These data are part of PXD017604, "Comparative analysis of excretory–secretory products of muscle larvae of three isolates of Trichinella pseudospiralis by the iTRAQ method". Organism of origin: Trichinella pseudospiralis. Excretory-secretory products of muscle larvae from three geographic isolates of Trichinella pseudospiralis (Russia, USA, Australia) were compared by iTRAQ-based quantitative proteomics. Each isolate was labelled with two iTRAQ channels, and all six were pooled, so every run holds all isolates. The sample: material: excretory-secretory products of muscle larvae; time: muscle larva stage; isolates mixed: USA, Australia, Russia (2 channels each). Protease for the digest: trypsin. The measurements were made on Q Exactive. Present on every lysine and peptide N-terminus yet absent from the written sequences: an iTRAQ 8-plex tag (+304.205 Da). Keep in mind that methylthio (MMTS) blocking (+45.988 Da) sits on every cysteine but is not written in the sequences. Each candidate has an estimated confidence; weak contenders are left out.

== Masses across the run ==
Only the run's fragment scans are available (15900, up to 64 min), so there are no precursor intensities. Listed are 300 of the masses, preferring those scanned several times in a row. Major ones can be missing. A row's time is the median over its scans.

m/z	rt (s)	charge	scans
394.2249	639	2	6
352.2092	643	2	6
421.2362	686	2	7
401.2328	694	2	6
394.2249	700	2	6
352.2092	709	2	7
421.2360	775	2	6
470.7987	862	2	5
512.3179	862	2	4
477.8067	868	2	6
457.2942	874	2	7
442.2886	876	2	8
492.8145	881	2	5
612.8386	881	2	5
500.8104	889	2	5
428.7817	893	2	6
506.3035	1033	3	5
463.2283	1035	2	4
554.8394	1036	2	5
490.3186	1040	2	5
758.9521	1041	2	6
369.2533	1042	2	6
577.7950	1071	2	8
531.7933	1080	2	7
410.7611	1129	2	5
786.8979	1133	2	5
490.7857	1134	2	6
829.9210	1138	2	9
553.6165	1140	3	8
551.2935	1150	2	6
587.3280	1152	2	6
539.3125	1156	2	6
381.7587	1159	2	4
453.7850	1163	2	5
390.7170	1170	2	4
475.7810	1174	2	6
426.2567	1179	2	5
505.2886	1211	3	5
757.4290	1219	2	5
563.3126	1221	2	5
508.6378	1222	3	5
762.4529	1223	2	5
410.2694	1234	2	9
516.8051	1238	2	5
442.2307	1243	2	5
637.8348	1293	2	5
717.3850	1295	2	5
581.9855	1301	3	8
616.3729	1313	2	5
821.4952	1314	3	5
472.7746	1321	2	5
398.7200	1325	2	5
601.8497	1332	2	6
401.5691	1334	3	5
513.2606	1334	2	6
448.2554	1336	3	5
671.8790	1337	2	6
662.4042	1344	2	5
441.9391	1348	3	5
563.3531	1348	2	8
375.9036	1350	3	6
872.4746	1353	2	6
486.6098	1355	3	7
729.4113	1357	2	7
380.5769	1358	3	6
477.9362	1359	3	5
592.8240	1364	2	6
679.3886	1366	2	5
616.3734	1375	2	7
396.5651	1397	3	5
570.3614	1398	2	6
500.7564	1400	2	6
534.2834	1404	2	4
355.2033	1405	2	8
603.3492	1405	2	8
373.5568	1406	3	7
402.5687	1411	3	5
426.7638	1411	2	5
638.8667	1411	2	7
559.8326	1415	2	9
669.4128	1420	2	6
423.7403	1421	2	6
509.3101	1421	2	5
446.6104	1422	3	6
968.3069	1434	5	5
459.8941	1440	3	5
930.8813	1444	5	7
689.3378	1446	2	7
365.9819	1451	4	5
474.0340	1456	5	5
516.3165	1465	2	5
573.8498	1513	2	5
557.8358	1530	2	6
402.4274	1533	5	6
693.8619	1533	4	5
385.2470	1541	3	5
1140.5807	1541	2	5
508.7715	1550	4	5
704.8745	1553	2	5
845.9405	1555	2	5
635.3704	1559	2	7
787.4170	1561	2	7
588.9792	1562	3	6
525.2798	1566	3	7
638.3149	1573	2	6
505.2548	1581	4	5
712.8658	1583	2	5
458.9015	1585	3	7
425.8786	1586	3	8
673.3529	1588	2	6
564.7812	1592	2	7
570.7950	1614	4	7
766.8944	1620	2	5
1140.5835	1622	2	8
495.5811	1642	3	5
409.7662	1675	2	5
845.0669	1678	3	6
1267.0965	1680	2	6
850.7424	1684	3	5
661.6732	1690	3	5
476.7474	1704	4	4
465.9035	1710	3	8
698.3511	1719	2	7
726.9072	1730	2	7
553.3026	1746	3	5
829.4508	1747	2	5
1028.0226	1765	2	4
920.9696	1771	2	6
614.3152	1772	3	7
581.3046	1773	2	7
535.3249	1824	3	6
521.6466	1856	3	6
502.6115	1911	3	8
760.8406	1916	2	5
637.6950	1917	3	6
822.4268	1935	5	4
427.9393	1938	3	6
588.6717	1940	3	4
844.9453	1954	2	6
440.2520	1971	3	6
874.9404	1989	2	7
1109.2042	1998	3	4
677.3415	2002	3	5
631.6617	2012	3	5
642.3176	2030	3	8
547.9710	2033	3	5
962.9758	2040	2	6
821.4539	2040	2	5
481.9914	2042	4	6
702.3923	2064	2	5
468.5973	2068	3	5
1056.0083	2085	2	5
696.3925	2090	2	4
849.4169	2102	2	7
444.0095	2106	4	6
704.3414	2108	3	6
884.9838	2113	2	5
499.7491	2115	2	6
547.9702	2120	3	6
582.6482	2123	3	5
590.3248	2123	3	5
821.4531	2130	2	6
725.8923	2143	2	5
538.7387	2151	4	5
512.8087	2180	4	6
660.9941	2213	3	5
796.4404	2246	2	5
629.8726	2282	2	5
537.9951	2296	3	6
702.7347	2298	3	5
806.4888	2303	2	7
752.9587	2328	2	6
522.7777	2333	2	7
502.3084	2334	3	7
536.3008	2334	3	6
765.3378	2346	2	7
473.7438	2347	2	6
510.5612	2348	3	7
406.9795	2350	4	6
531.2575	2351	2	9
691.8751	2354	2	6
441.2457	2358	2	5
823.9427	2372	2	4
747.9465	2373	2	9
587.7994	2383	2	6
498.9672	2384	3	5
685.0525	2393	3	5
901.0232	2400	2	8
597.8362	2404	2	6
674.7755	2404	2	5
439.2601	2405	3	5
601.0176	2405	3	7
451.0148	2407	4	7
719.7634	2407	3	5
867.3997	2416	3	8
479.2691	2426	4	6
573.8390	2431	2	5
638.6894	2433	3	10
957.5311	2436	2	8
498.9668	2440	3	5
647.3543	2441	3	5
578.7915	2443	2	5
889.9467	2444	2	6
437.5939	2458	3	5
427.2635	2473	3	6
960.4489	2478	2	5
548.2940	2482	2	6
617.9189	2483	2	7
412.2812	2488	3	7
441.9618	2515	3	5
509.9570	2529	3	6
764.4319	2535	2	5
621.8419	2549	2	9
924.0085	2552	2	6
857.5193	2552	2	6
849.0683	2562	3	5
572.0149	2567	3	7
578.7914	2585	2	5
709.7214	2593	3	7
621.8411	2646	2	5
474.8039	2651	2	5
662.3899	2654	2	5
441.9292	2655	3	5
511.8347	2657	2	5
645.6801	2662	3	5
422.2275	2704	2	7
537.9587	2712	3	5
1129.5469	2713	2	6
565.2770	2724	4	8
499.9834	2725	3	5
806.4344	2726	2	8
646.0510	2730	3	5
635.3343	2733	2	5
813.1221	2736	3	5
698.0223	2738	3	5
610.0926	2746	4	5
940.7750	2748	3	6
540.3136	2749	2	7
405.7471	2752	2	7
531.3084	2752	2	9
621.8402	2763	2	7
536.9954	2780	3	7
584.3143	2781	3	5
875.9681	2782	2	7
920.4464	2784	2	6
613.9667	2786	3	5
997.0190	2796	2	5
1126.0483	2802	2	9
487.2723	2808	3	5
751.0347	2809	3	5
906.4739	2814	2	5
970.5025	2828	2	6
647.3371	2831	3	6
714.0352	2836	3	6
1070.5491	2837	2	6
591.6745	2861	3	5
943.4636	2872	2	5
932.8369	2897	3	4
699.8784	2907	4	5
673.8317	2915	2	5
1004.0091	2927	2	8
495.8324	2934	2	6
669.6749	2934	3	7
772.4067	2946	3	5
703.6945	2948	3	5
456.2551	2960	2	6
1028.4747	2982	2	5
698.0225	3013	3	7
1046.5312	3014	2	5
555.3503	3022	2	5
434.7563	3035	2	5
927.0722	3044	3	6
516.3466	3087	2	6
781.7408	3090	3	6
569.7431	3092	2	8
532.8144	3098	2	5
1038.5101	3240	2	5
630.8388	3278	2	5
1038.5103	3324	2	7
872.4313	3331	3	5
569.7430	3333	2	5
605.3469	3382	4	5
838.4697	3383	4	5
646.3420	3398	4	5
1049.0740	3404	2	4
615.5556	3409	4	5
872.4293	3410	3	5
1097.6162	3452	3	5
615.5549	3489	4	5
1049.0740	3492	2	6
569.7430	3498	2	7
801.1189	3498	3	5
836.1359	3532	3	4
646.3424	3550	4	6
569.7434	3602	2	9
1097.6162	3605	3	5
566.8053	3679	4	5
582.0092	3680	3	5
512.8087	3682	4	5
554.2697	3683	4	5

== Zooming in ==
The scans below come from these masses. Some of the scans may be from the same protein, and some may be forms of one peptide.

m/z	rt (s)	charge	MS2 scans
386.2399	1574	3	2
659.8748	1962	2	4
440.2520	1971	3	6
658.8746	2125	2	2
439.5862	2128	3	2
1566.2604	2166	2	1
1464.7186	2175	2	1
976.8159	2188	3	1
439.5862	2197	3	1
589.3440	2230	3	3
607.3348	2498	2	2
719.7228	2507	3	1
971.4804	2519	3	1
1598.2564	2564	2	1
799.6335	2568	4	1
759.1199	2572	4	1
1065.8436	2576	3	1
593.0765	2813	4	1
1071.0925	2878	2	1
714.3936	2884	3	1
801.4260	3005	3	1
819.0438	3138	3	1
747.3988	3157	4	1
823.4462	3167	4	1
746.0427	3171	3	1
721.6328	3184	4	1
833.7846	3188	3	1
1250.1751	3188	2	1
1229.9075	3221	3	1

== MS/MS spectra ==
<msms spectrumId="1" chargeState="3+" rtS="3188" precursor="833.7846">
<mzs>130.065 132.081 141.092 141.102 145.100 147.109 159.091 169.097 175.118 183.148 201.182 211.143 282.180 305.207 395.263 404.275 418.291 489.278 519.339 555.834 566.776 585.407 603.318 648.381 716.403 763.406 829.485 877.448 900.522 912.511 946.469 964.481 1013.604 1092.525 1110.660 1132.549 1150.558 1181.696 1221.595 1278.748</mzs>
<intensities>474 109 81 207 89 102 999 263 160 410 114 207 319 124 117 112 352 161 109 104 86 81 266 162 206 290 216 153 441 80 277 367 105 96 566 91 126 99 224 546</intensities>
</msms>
Interpreted peaks:
141.10  int AP-CO
159.09  imm. W
169.10  int AP
175.12  y1
183.15  int PI-CO
211.14  int PI
282.18  int API
395.26  int PIAL
418.29  b1
489.28  y5
519.34  b2
555.83  y11 2+
603.32  y6
648.38  b3
716.40  y7
763.41  b4
829.49  y8
877.45  b6
900.52  y9
946.47  b7-H2O
964.48  b7
1013.60  y10
1110.66  y11
1132.55  b8-H2O
1150.56  b8
1181.70  y12
1221.60  b9
1278.75  y13
Top candidate: LTEN[Deamidated]GGSWAPAPIALINSGGIR [0.99]

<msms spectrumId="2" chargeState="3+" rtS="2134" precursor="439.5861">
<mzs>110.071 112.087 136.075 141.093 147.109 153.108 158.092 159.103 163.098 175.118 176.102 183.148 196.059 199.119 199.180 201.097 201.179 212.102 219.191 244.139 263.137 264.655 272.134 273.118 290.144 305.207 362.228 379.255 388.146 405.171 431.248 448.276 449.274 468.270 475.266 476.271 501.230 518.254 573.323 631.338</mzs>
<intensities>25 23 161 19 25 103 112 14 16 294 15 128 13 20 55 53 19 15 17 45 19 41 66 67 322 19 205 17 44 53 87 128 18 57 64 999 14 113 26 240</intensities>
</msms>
Interpreted peaks:
112.09  imm. R-NH3
158.09  y1-NH3
175.12  y1
212.10  int NP
272.13  y2-H2O
273.12  y2-NH3
290.14  y2
362.23  b1
388.15  y3-NH3
405.17  y3
448.28  a2
476.27  b2
501.23  y4-NH3
518.25  y4
573.32  b3
631.34  y5
Top candidate: GNPILLDN[Deamidated]R [0.99]

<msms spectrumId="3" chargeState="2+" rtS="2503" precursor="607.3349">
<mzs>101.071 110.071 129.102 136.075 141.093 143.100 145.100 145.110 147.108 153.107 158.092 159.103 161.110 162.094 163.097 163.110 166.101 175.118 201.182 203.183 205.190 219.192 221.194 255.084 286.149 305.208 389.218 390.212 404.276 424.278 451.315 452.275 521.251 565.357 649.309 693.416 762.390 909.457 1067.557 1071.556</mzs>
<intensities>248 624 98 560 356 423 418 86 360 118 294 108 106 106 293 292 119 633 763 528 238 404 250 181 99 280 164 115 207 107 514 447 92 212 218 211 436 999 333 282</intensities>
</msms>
Interpreted peaks:
101.07  imm. Q
158.09  y1-NH3
175.12  y1
286.15  y3-NH3
390.21  y4
424.28  a1
452.28  b1
521.25  y5
565.36  b2
649.31  y6
693.42  b3
762.39  y7
Top candidate: FLQMSGAR [0.85]

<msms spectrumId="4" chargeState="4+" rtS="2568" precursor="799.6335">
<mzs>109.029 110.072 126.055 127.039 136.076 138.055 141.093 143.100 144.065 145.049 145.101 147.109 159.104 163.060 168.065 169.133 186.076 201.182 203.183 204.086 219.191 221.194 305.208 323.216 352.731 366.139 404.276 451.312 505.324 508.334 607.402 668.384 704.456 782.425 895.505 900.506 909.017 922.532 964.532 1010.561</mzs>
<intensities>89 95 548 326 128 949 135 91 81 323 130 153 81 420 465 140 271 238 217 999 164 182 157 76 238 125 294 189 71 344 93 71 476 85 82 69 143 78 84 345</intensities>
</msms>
Interpreted peaks:
136.08  imm. Y
138.06  HexNAc fragment oxonium
144.07  HexNAc fragment oxonium
168.07  HexNAc-2H2O oxonium
186.08  HexNAc-H2O oxonium
204.09  HexNAc oxonium
305.21  whole tag
352.73  y4 2+
366.14  HexHexNAc oxonium
404.28  b1
451.31  y1
505.32  b2
508.33  y2
607.40  y3
668.38  b3
704.46  y4
782.43  b4
895.51  b5
909.02  Y0 2+
922.53  y6
964.53  b6-H2O
1010.56  Y1 2+
Top candidate: VTYN[Glycan:HexNAc2Hex6]LSMPVGK [0.90]

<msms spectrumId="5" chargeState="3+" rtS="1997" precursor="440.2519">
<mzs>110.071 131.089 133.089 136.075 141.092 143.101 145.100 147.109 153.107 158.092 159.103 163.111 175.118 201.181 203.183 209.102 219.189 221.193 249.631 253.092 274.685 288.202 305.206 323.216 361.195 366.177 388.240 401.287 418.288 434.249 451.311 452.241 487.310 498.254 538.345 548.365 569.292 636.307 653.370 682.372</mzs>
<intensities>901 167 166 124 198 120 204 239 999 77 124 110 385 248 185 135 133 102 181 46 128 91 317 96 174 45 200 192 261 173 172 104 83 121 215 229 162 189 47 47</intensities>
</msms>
Interpreted peaks:
110.07  imm. H
158.09  y1-NH3
175.12  y1
288.20  y2
366.18  int DHL
401.29  y3
434.25  y7 2+
452.24  b1
538.35  y4
653.37  y5
Top candidate: M[Oxidation]LTDHLIR [0.99]

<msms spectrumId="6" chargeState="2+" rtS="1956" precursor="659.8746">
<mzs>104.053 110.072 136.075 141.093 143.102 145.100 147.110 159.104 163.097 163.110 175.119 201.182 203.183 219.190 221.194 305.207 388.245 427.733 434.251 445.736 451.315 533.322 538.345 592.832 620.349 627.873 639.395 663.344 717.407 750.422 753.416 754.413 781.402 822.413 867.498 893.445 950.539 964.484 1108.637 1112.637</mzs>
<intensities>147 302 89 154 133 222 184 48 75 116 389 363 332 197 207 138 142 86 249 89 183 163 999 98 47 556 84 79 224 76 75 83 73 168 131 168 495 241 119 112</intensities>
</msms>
Same neutral mass as scan 5, at another charge. The peaks in common include scan 5's y1, y4 and y7 2+.
Interpreted peaks:
104.05  imm. M
110.07  imm. H
175.12  y1
434.25  y7 2+
538.35  y4
627.87  p-CH4SO 2+
717.41  b4-CH4SO
754.41  y6
781.40  b4
867.50  y7
Top candidate: M[Oxidation]LTDHLIR [0.95]

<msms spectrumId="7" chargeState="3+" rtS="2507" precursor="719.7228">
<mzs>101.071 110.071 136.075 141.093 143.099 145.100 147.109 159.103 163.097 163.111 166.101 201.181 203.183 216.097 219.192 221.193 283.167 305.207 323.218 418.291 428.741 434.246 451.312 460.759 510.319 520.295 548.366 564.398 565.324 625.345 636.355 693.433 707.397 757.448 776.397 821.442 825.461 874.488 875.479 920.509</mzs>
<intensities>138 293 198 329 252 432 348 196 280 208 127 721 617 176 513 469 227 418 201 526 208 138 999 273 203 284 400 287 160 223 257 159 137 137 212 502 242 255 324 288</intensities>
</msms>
Interpreted peaks:
305.21  whole tag
418.29  b1
451.31  y1
564.40  y2
565.32  b2
636.36  b3
693.43  y3
707.40  b4
821.44  b5
920.51  b6
Top candidate: IM[Oxidation]AANVVSDNEELK [0.99]

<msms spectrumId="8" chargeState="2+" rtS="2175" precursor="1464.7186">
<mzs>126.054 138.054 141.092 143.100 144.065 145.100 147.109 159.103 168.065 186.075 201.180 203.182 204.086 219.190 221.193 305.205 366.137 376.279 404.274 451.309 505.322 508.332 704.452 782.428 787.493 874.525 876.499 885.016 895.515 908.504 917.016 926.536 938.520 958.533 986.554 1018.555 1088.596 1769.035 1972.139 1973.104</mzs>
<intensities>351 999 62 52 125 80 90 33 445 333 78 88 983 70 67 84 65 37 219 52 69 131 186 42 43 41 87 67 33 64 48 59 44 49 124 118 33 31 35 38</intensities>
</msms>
Interpreted peaks:
138.05  HexNAc fragment oxonium
144.07  HexNAc fragment oxonium
168.07  HexNAc-2H2O oxonium
186.08  HexNAc-H2O oxonium
204.09  HexNAc oxonium
366.14  HexHexNAc oxonium
376.28  a1
404.27  b1
451.31  y1
505.32  b2
508.33  y2
704.45  y4
782.43  b4
787.49  y5-CH4SO
874.53  y6-CH4SO
895.52  b5
917.02  Y0 2+
938.52  y6
1018.56  Y1 2+
Top candidate: VTYN[Glycan:HexNAc3Hex3]LSM[Oxidation]PVGK [0.90]

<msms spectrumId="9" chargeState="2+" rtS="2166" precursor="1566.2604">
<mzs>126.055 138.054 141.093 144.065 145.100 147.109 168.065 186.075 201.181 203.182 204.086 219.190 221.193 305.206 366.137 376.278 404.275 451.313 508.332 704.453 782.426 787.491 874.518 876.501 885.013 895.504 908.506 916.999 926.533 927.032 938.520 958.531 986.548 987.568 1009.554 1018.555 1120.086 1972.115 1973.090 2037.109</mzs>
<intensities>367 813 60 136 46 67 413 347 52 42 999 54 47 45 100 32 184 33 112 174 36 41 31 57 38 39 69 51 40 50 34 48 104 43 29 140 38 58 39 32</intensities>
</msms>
Interpreted peaks:
138.05  HexNAc fragment oxonium
144.07  HexNAc fragment oxonium
168.07  HexNAc-2H2O oxonium
186.08  HexNAc-H2O oxonium
204.09  HexNAc oxonium
305.21  whole tag
366.14  HexHexNAc oxonium
404.28  b1
451.31  y1
508.33  y2
704.45  y4
782.43  b4
787.49  y5-CH4SO
874.52  y6-CH4SO
895.50  b5
938.52  y6
1018.56  Y1 2+
1120.09  Y2 2+
Top candidate: VTYN[Glycan:HexNAc4Hex3]LSM[Oxidation]PVGK [0.90]

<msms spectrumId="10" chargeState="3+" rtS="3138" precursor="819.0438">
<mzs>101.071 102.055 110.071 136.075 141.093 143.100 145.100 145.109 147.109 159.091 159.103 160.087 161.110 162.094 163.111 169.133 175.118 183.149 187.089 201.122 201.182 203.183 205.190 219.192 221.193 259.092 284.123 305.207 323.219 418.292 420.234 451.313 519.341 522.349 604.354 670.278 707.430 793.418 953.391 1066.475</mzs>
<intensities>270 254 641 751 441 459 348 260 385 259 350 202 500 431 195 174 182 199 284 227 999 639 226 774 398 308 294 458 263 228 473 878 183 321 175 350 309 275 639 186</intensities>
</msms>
Interpreted peaks:
102.06  imm. E
284.12  int PAN[Deamidated]
305.21  whole tag
420.23  b1
451.31  y1
522.35  y2
670.28  b3
707.43  y5
953.39  b6
1066.48  b7
Top candidate: DCTPAN[Deamidated]IAAN[Deamidated]ECFGGAAK [0.80] or DCTPAN[Deamidated]IAANECFGGAAK selected as M+1 [0.05]

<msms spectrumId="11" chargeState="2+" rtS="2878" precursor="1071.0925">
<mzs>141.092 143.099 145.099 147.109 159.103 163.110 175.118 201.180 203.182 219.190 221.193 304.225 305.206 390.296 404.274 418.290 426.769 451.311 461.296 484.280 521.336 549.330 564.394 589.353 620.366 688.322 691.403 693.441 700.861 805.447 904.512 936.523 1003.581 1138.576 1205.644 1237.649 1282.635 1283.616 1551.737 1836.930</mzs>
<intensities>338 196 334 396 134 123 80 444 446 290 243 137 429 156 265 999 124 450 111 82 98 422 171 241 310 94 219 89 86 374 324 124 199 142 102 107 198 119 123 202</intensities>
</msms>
Compared with scan 7, this peptide measures about 15.98 Da lighter. The peaks in common include scan 7's b1, y1, y2 and y3. Moved by the same mass: scan 7's b3 to 620.37, b5 to 805.45, b6 to 904.51.
Interpreted peaks:
390.30  a1
418.29  b1
451.31  y1
521.34  a2
549.33  b2
564.39  y2
620.37  b3
691.40  b4
693.44  y3
805.45  b5
904.51  b6
936.52  y5
1003.58  b7
1138.58  y7
1205.64  b9
1237.65  y8
Top candidate: IMAANVVSDNEELK [0.99]

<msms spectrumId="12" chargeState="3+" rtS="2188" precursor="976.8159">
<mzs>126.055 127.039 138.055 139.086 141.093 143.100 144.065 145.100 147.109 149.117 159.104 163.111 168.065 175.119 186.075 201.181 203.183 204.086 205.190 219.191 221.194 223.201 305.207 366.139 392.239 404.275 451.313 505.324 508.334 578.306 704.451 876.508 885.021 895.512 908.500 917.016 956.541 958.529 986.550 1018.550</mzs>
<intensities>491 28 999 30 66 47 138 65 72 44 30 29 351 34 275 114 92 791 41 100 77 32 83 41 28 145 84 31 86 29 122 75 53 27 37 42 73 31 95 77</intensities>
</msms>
Interpreted peaks:
138.06  HexNAc fragment oxonium
144.07  HexNAc fragment oxonium
168.07  HexNAc-2H2O oxonium
186.08  HexNAc-H2O oxonium
204.09  HexNAc oxonium
305.21  whole tag
366.14  HexHexNAc oxonium
404.28  b1
451.31  y1
505.32  b2
508.33  y2
704.45  y4
895.51  b5
917.02  Y0 2+
1018.55  Y1 2+
Top candidate: VTYN[Glycan:HexNAc3Hex3]LSM[Oxidation]PVGK [0.90]

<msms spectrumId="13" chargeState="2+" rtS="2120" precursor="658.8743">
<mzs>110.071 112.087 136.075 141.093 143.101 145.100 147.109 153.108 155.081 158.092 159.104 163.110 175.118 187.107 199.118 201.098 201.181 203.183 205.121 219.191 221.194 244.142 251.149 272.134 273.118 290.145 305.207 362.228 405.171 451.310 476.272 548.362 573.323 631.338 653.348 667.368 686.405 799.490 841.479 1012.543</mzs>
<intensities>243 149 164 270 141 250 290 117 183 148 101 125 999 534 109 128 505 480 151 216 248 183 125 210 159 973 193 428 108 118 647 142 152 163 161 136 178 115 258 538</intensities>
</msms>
The same neutral mass as scan 2, at another charge and at about the same time. Recurring here: scan 2's b1, b2, b3, y1, y2, y3 and y5.
Interpreted peaks:
112.09  imm. R-NH3
158.09  y1-NH3
175.12  y1
272.13  y2-H2O
273.12  y2-NH3
290.15  y2
362.23  b1
405.17  y3
476.27  b2
573.32  b3
631.34  y5
686.41  b4
799.49  b5
841.48  y7
Top candidate: GNPILLDN[Deamidated]R [0.99]

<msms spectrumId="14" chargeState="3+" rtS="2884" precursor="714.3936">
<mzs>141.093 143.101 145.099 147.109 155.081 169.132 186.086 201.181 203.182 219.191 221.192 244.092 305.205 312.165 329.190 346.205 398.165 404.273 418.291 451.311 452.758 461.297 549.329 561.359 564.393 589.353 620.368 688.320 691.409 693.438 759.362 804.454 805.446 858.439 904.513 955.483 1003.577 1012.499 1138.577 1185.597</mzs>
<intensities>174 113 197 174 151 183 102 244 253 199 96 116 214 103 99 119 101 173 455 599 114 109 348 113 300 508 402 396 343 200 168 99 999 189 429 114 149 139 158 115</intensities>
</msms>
Same neutral mass as scan 11, in a different charge state and at about the same time. The peaks in common include scan 11's b4, b5, b6, b7, y1, y2, y3 and y7.
Interpreted peaks:
186.09  int AN
244.09  int NE
418.29  b1
451.31  y1
549.33  b2
564.39  y2
620.37  b3
691.41  b4
693.44  y3
804.45  y4-H2O
805.45  b5
904.51  b6
1003.58  b7
1138.58  y7
Top candidate: IMAANVVSDNEELK [0.99]

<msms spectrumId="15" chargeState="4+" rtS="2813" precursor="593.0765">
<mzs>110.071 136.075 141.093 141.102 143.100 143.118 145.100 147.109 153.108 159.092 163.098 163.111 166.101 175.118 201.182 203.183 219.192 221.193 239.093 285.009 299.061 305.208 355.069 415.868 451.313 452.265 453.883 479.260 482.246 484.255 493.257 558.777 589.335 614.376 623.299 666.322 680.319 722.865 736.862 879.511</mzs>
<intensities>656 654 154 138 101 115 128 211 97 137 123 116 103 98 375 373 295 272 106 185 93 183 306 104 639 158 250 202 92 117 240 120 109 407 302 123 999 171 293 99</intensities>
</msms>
Interpreted peaks:
110.07  imm. H
136.08  imm. Y
305.21  whole tag
415.87  b8 3+
451.31  y1
453.88  b9 3+
484.26  b6-H2O 2+
493.26  b6 2+
558.78  b7 2+
589.34  b2
614.38  y2
623.30  b8 2+
680.32  b9 2+
736.86  b10 2+
Top candidate: FHASTHMENILAVYK [0.99]

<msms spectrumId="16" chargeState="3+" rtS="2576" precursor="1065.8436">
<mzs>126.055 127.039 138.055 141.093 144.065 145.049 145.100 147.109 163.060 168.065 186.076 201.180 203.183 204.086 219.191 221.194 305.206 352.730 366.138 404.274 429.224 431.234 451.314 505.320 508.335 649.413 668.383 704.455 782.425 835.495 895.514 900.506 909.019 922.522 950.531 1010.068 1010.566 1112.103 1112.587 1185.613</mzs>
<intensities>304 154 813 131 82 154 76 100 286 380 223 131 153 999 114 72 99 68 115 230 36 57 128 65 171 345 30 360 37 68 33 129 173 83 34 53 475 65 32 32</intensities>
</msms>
Interpreted peaks:
138.06  HexNAc fragment oxonium
144.07  HexNAc fragment oxonium
168.07  HexNAc-2H2O oxonium
186.08  HexNAc-H2O oxonium
204.09  HexNAc oxonium
305.21  whole tag
352.73  y4 2+
366.14  HexHexNAc oxonium
404.27  b1
451.31  y1
505.32  b2
508.34  y2
668.38  b3
704.46  y4
782.43  b4
835.50  y5
895.51  b5
909.02  Y0 2+
922.52  y6
1010.57  Y1 2+
1112.10  Y2 2+
Top candidate: VTYN[Glycan:HexNAc2Hex6]LSMPVGK [0.90]

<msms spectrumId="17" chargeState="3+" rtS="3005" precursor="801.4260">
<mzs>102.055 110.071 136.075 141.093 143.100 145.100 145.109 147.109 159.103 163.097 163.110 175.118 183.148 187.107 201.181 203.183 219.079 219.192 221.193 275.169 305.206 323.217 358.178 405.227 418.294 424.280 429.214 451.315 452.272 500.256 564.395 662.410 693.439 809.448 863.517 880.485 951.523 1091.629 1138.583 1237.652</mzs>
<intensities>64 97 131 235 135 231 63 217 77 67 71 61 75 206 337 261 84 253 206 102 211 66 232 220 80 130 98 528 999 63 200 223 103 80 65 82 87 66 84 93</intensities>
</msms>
Relative to scan 7, this peptide measures about 245.11 Da heavier. Shared peaks include that scan's y1, y2 and y3.
Interpreted peaks:
102.06  imm. E
358.18  int PIM[Oxidation]
424.28  a1
429.21  int PIM[Oxidation]A
451.32  y1
452.27  b1
564.40  y2
662.41  b3
693.44  y3
809.45  b4
880.49  b5
951.52  b6
1138.58  y7
1237.65  y8
Top candidate: FPIM[Oxidation]AAN[Deamidated]VVSDNEELK [0.80] or FPIM[Oxidation]AANVVSDNEELK selected as M+1 [0.10]

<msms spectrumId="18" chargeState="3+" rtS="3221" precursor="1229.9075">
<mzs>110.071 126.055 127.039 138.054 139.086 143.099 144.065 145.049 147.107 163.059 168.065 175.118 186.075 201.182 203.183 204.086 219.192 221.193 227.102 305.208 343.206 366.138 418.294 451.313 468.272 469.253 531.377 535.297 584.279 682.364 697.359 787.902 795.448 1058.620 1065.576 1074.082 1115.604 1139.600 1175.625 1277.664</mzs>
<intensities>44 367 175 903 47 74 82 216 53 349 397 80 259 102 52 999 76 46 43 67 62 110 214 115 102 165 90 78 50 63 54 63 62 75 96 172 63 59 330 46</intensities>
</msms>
Interpreted peaks:
138.05  HexNAc fragment oxonium
144.07  HexNAc fragment oxonium
168.07  HexNAc-2H2O oxonium
175.12  y1
186.08  HexNAc-H2O oxonium
204.09  HexNAc oxonium
305.21  whole tag
366.14  HexHexNAc oxonium
418.29  b1
469.25  y3
531.38  b2
584.28  y4
697.36  y5
1074.08  Y0 2+
1139.60  y9
1175.63  Y1 2+
Top candidate: LLN[Glycan:HexNAc2Hex7]FTDTELVIDFFR [0.90]

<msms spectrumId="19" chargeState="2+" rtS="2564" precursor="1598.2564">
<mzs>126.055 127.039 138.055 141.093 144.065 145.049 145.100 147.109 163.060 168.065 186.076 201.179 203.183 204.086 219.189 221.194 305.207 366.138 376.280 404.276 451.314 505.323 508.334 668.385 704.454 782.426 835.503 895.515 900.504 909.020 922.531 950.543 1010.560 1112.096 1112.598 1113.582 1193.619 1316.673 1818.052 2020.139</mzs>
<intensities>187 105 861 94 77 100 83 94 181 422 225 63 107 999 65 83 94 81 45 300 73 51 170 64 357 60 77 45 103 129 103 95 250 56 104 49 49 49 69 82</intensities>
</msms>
Interpreted peaks:
138.06  HexNAc fragment oxonium
144.07  HexNAc fragment oxonium
168.07  HexNAc-2H2O oxonium
186.08  HexNAc-H2O oxonium
204.09  HexNAc oxonium
305.21  whole tag
366.14  HexHexNAc oxonium
376.28  a1
404.28  b1
451.31  y1
505.32  b2
508.33  y2
668.39  b3
704.45  y4
782.43  b4
895.52  b5
909.02  Y0 2+
922.53  y6
1010.56  Y1 2+
1112.10  Y2 2+
1112.60  Y2 2+ isotope
1113.58  b7
1193.62  b8-NH3
Top candidate: VTYN[Glycan:HexNAc2Hex6]LSMPVGK [0.90]

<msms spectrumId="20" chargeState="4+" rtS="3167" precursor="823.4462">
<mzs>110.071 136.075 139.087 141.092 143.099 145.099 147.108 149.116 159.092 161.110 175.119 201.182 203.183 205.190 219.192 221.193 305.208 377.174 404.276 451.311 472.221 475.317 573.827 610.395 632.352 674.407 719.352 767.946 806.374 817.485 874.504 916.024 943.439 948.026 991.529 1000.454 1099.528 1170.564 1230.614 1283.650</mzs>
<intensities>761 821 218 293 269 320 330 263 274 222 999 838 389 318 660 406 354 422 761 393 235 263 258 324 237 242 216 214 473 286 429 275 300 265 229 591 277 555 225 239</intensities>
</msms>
Interpreted peaks:
110.07  imm. H
175.12  y1
305.21  whole tag
404.28  b1
472.22  y8 2+
475.32  b2
610.40  b6 2+
674.41  b4
719.35  y6
767.95  b9 2+
806.37  y7
817.49  b10 2+
874.50  b11 2+
943.44  y8
948.03  b12 2+
1000.45  y9
1099.53  y10
1170.56  y11
1283.65  y12
Top candidate: VAAQLKEEGVNM[Oxidation]IIAVGHSGIQMDR [0.99]

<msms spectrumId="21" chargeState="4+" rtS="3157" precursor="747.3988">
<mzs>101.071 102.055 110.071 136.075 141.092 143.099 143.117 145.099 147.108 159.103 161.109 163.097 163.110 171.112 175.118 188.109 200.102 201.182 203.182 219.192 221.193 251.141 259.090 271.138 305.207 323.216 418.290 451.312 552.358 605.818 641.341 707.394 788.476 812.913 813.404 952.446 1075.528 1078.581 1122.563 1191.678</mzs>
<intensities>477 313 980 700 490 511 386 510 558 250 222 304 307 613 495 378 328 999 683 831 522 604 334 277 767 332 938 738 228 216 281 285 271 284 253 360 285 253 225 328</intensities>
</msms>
Interpreted peaks: no ion series assigned
Top candidate: none found

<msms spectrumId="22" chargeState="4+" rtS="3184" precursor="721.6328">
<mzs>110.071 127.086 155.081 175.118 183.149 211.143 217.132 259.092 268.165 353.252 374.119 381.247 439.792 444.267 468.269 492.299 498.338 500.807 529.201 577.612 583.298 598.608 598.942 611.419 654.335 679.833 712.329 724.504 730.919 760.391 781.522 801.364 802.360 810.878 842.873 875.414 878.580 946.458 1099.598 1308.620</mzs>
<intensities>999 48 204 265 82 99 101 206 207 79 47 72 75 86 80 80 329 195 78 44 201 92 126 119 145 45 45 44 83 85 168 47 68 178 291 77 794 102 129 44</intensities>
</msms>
Interpreted peaks:
110.07  imm. H
127.09  int PG-CO
155.08  int PG
175.12  y1
183.15  int LP-CO
211.14  int LP
268.17  int LPG
381.25  int LPGL
439.79  y8 2+
468.27  b1
498.34  y4
529.20  int HEFD
583.30  b2
611.42  y5
654.34  b3
724.50  y6
781.52  y7
801.36  b4
842.87  b12 2+
878.58  y8
Top candidate: YDAM[Oxidation]ALGNHEFDHALPGLLPLLR [0.99]

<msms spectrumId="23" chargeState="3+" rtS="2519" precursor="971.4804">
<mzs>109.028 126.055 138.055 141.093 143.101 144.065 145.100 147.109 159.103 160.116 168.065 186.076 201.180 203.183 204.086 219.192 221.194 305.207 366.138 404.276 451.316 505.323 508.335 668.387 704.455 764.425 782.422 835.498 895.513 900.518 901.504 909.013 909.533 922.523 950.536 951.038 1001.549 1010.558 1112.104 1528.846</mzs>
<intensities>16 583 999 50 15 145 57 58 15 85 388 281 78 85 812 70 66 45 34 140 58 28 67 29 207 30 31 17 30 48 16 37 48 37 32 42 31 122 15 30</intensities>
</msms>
Interpreted peaks:
138.06  HexNAc fragment oxonium
144.07  HexNAc fragment oxonium
168.07  HexNAc-2H2O oxonium
186.08  HexNAc-H2O oxonium
204.09  HexNAc oxonium
366.14  HexHexNAc oxonium
404.28  b1
451.32  y1
505.32  b2
508.34  y2
668.39  b3
704.46  y4
764.43  b4-H2O
782.42  b4
835.50  y5
895.51  b5
909.01  Y0 2+
922.52  y6
1010.56  Y1 2+
1112.10  Y2 2+
Top candidate: VTYN[Glycan:HexNAc3Hex3]LSMPVGK [0.90]

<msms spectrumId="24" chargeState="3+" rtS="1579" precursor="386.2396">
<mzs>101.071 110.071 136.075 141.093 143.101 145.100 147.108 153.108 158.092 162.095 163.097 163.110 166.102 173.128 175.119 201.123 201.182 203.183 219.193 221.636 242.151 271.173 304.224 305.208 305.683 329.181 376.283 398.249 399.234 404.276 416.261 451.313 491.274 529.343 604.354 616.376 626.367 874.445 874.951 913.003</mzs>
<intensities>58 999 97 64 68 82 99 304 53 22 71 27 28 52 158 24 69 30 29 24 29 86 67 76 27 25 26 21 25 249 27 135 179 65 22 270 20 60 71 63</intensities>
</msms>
Interpreted peaks:
101.07  imm. Q
110.07  imm. H
158.09  y1-NH3
173.13  int SL-CO
175.12  y1
201.12  int SL
242.15  int LQ
271.17  b2 2+
305.68  b3-H2O 2+
329.18  int SLQ
376.28  a1
398.25  y3-H2O
399.23  y3-NH3
404.28  b1
416.26  y3
529.34  y4
616.38  y5
Top candidate: VHSLQLR [0.98]

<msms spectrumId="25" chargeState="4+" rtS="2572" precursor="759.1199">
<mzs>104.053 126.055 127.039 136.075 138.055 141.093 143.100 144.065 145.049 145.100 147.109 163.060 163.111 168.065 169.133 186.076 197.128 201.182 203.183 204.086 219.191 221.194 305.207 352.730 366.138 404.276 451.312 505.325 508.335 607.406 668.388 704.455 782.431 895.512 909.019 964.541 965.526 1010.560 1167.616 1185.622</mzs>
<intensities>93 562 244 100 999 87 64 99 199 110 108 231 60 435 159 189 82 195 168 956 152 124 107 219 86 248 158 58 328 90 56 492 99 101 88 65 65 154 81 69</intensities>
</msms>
Interpreted peaks:
104.05  imm. M
136.08  imm. Y
138.06  HexNAc fragment oxonium
144.07  HexNAc fragment oxonium
168.07  HexNAc-2H2O oxonium
169.13  int PV-CO
186.08  HexNAc-H2O oxonium
197.13  int PV
204.09  HexNAc oxonium
352.73  y4 2+
366.14  HexHexNAc oxonium
404.28  b1
451.31  y1
505.33  b2
508.34  y2
607.41  y3
668.39  b3
704.46  y4
782.43  b4
895.51  b5
909.02  Y0 2+
964.54  b6-H2O
965.53  b6-NH3
1010.56  Y1 2+
Top candidate: VTYN[Glycan:HexNAc2Hex5]LSMPVGK [0.90]

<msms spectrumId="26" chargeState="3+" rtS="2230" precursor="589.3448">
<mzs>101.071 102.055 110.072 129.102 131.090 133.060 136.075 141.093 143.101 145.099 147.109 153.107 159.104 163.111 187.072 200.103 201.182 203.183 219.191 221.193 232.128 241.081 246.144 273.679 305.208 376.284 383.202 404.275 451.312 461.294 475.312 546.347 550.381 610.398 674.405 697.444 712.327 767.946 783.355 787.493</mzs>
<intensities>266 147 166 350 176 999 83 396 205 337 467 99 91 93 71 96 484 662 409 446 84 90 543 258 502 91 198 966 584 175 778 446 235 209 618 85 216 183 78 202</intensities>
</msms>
Relative to scan 20, the neutral mass is about 1524.74 Da lighter. Shared peaks include scan 20's b1, b2, b4, b6 2+ and b9 2+.
Interpreted peaks:
133.06  y1
232.13  y2
305.21  whole tag
376.28  a1
404.28  b1
475.31  b2
546.35  b3
610.40  b6 2+
674.41  b4
767.95  b9 2+
787.49  b5
Top candidate: VAAQLKEEGVN [0.99]

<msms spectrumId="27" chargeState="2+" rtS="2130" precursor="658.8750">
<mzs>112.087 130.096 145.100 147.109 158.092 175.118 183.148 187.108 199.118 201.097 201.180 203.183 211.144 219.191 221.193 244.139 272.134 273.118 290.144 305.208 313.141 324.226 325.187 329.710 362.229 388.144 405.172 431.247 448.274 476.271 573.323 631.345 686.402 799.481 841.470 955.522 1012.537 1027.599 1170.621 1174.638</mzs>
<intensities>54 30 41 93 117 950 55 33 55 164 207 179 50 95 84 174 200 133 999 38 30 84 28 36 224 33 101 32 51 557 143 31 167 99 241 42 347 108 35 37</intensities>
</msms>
Same neutral mass as scan 2, at another charge and at about the same time. Shared peaks include scan 2's b1, b2, b3, y1, y2, y3 and y5.
Interpreted peaks:
112.09  imm. R-NH3
158.09  y1-NH3
175.12  y1
183.15  int PI-CO
211.14  int PI
272.13  y2-H2O
273.12  y2-NH3
290.14  y2
305.21  whole tag
324.23  int PIL
362.23  b1
388.14  y3-NH3
405.17  y3
448.27  a2
476.27  b2
573.32  b3
631.35  y5
686.40  b4
799.48  b5
841.47  y7
955.52  y8
1027.60  b7
Top candidate: GNPILLDN[Deamidated]R [0.99]

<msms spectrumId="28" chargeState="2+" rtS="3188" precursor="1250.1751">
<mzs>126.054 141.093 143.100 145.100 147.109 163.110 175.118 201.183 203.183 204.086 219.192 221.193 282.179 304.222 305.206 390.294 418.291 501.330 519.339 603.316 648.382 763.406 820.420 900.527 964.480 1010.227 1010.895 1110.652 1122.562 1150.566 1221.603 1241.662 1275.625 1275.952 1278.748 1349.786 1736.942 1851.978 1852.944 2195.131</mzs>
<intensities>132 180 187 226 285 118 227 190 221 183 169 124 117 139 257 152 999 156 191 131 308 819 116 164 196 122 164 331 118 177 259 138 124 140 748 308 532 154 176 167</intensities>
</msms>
The same neutral mass as scan 1, at another charge and at about the same time. The peaks in common include that scan's b7, b8, b9, y1, y6, y9, y11 and y13.
Interpreted peaks:
175.12  y1
282.18  int API
390.29  a1
418.29  b1
501.33  b2-H2O
519.34  b2
603.32  y6
648.38  b3
763.41  b4
820.42  b5
900.53  y9
964.48  b7
1110.65  y11
1122.56  a8
1150.57  b8
1221.60  b9
1241.66  p-NH3 2+
1278.75  y13
1349.79  y14
1736.94  y18
1851.98  y19
2195.13  b20-NH3
Top candidate: LTEN[Deamidated]GGSWAPAPIALINSGGIR [0.99]

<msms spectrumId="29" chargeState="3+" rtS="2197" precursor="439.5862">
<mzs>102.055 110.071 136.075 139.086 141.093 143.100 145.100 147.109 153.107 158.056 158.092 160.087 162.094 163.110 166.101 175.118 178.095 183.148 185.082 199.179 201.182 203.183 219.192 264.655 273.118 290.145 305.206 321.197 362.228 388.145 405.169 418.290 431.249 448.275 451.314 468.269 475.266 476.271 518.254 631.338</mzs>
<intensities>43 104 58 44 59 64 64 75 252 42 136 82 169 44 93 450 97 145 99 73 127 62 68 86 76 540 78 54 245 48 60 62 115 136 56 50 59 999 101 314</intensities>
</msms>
Same precursor as scan 2. Shared peaks include scan 2's b1, b2, y1, y2, y3, y4 and y5.
Interpreted peaks:
158.09  y1-NH3
175.12  y1
273.12  y2-NH3
290.15  y2
362.23  b1
388.15  y3-NH3
405.17  y3
448.28  a2
476.27  b2
518.25  y4
631.34  y5
Top candidate: GNPILLDN[Deamidated]R [0.99]

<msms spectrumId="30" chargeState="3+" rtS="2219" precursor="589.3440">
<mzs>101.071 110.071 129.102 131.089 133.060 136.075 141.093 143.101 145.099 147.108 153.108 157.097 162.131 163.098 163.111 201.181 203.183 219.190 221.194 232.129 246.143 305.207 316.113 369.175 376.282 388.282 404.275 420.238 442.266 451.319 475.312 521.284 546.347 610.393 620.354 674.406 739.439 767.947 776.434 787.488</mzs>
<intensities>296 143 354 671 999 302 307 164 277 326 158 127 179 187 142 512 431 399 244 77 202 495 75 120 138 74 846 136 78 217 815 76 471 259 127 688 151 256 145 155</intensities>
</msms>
The same precursor as scan 26 and at about the same time. The peaks in common include that scan's b2, b3, b4, b5, b6 2+, b9 2+, y1 and y2.
Interpreted peaks:
101.07  imm. Q
129.10  int GV-CO
133.06  y1
157.10  int GV
232.13  y2
305.21  whole tag
376.28  a1
404.28  b1
475.31  b2
546.35  b3
610.39  b6 2+
674.41  b4
739.44  b8 2+
767.95  b9 2+
787.49  b5
Top candidate: VAAQLKEEGVN [0.99]

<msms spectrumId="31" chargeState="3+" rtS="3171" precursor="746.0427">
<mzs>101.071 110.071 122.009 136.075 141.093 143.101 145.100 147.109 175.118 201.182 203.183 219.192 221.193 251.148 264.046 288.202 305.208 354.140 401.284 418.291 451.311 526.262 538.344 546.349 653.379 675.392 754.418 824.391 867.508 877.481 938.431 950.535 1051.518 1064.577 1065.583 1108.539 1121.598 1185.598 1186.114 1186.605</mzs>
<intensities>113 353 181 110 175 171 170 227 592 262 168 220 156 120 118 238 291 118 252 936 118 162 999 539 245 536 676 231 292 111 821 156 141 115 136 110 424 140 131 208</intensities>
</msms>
Against scan 6, this peptide measures about 917.37 Da heavier. Shared peaks include that scan's y1, y4, y6 and y7.
Interpreted peaks:
101.07  imm. Q
110.07  imm. H
175.12  y1
251.15  int HL
264.05  int CN
288.20  y2
354.14  int TDH
401.28  y3
418.29  b1
538.34  y4
546.35  b2
675.39  b3
754.42  y6
824.39  b4
867.51  y7
938.43  b5
950.54  y8-CH4SO
1051.52  b6
1064.58  y9-CH4SO
1065.58  y9-CH4SO isotope
1108.54  b7
1121.60  y10-CH4SO
1185.60  y10
Top candidate: LQECNLGNM[Oxidation]LTDHLIR [0.99]

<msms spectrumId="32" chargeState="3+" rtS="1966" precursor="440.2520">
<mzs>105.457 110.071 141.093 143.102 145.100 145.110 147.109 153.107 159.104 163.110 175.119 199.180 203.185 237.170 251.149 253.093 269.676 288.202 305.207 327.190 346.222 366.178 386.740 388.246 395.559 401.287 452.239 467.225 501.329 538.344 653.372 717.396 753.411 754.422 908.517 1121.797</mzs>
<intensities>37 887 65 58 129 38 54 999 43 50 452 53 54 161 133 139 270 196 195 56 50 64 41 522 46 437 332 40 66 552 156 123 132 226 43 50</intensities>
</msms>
Same precursor as scan 5. Shared peaks include that scan's y1, y2, y3, y4 and y5.
Interpreted peaks:
110.07  imm. H
175.12  y1
251.15  int HL
253.09  int DH
269.68  y4 2+
288.20  y2
327.19  y5 2+
366.18  int DHL
401.29  y3
467.23  int LTDH
501.33  b2-CH4SO
538.34  y4
653.37  y5
754.42  y6
Top candidate: M[Oxidation]LTDHLIR [0.99]

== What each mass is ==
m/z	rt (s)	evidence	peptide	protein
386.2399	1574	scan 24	VHSLQLR	Snake venom 5'-nucleotidase (A0A0V1FTI9)
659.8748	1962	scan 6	M[Oxidation]LTDHLIR	Snake venom 5'-nucleotidase (A0A0V1FTI9)
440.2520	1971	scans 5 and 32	M[Oxidation]LTDHLIR	Snake venom 5'-nucleotidase (A0A0V1FTI9)
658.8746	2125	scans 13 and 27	GNPILLDN[Deamidated]R	Snake venom 5'-nucleotidase (A0A0V1FTI9)
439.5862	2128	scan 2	GNPILLDN[Deamidated]R	Snake venom 5'-nucleotidase (A0A0V1FTI9)
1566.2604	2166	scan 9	VTYN[Glycan:HexNAc4Hex3]LSM[Oxidation]PVGK	Snake venom 5'-nucleotidase (A0A0V1FTI9)
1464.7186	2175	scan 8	VTYN[Glycan:HexNAc3Hex3]LSM[Oxidation]PVGK	Snake venom 5'-nucleotidase (A0A0V1FTI9)
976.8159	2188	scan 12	VTYN[Glycan:HexNAc3Hex3]LSM[Oxidation]PVGK	Snake venom 5'-nucleotidase (A0A0V1FTI9)
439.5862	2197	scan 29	GNPILLDN[Deamidated]R	Snake venom 5'-nucleotidase (A0A0V1FTI9)
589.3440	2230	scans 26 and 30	VAAQLKEEGVN	Snake venom 5'-nucleotidase (A0A0V1FTI9)
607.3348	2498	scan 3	FLQMSGAR	Snake venom 5'-nucleotidase (A0A0V1FTI9)
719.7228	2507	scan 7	IM[Oxidation]AANVVSDNEELK	Snake venom 5'-nucleotidase (A0A0V1FTI9)
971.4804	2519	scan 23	VTYN[Glycan:HexNAc3Hex3]LSMPVGK	Snake venom 5'-nucleotidase (A0A0V1FTI9)
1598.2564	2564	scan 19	VTYN[Glycan:HexNAc2Hex6]LSMPVGK	Snake venom 5'-nucleotidase (A0A0V1FTI9)
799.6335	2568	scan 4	VTYN[Glycan:HexNAc2Hex6]LSMPVGK	Snake venom 5'-nucleotidase (A0A0V1FTI9)
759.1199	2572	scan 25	VTYN[Glycan:HexNAc2Hex5]LSMPVGK	Snake venom 5'-nucleotidase (A0A0V1FTI9)
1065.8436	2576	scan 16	VTYN[Glycan:HexNAc2Hex6]LSMPVGK	Snake venom 5'-nucleotidase (A0A0V1FTI9)
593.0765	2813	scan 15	FHASTHMENILAVYK	Snake venom 5'-nucleotidase (A0A0V1FTI9)
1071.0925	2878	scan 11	IMAANVVSDNEELK	Snake venom 5'-nucleotidase (A0A0V1FTI9)
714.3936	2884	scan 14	IMAANVVSDNEELK	Snake venom 5'-nucleotidase (A0A0V1FTI9)
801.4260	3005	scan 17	FPIM[Oxidation]AAN[Deamidated]VVSDNEELK (uncertain)	Snake venom 5'-nucleotidase (A0A0V1FTI9)
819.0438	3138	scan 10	DCTPAN[Deamidated]IAAN[Deamidated]ECFGGAAK (uncertain)	Snake venom 5'-nucleotidase (A0A0V1FTI9)
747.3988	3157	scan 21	not assigned	-
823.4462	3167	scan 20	VAAQLKEEGVNM[Oxidation]IIAVGHSGIQMDR	Snake venom 5'-nucleotidase (A0A0V1FTI9)
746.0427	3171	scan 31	LQECNLGNM[Oxidation]LTDHLIR	Snake venom 5'-nucleotidase (A0A0V1FTI9)
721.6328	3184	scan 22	YDAM[Oxidation]ALGNHEFDHALPGLLPLLR	Snake venom 5'-nucleotidase (A0A0V1FTI9)
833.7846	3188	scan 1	LTEN[Deamidated]GGSWAPAPIALINSGGIR	Snake venom 5'-nucleotidase (A0A0V1FTI9)
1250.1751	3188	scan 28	LTEN[Deamidated]GGSWAPAPIALINSGGIR	Snake venom 5'-nucleotidase (A0A0V1FTI9)
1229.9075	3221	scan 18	LLN[Glycan:HexNAc2Hex7]FTDTELVIDFFR	a variant or close relative of Snake venom 5'-nucleotidase (A0A0V1FTI9)

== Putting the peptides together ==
- Scans 1, 2, 3, 4, 5, 6, 7, 8, 9, 10, 11, 12, 13, 14, 15, 16, 17, 18, 19, 20, 22, 23, 24, 25, 26, 27, 28, 29, 30, 31 and 32: 15 peptides of Snake venom 5'-nucleotidase (T4D_16498, A0A0V1FTI9) or of its close relatives.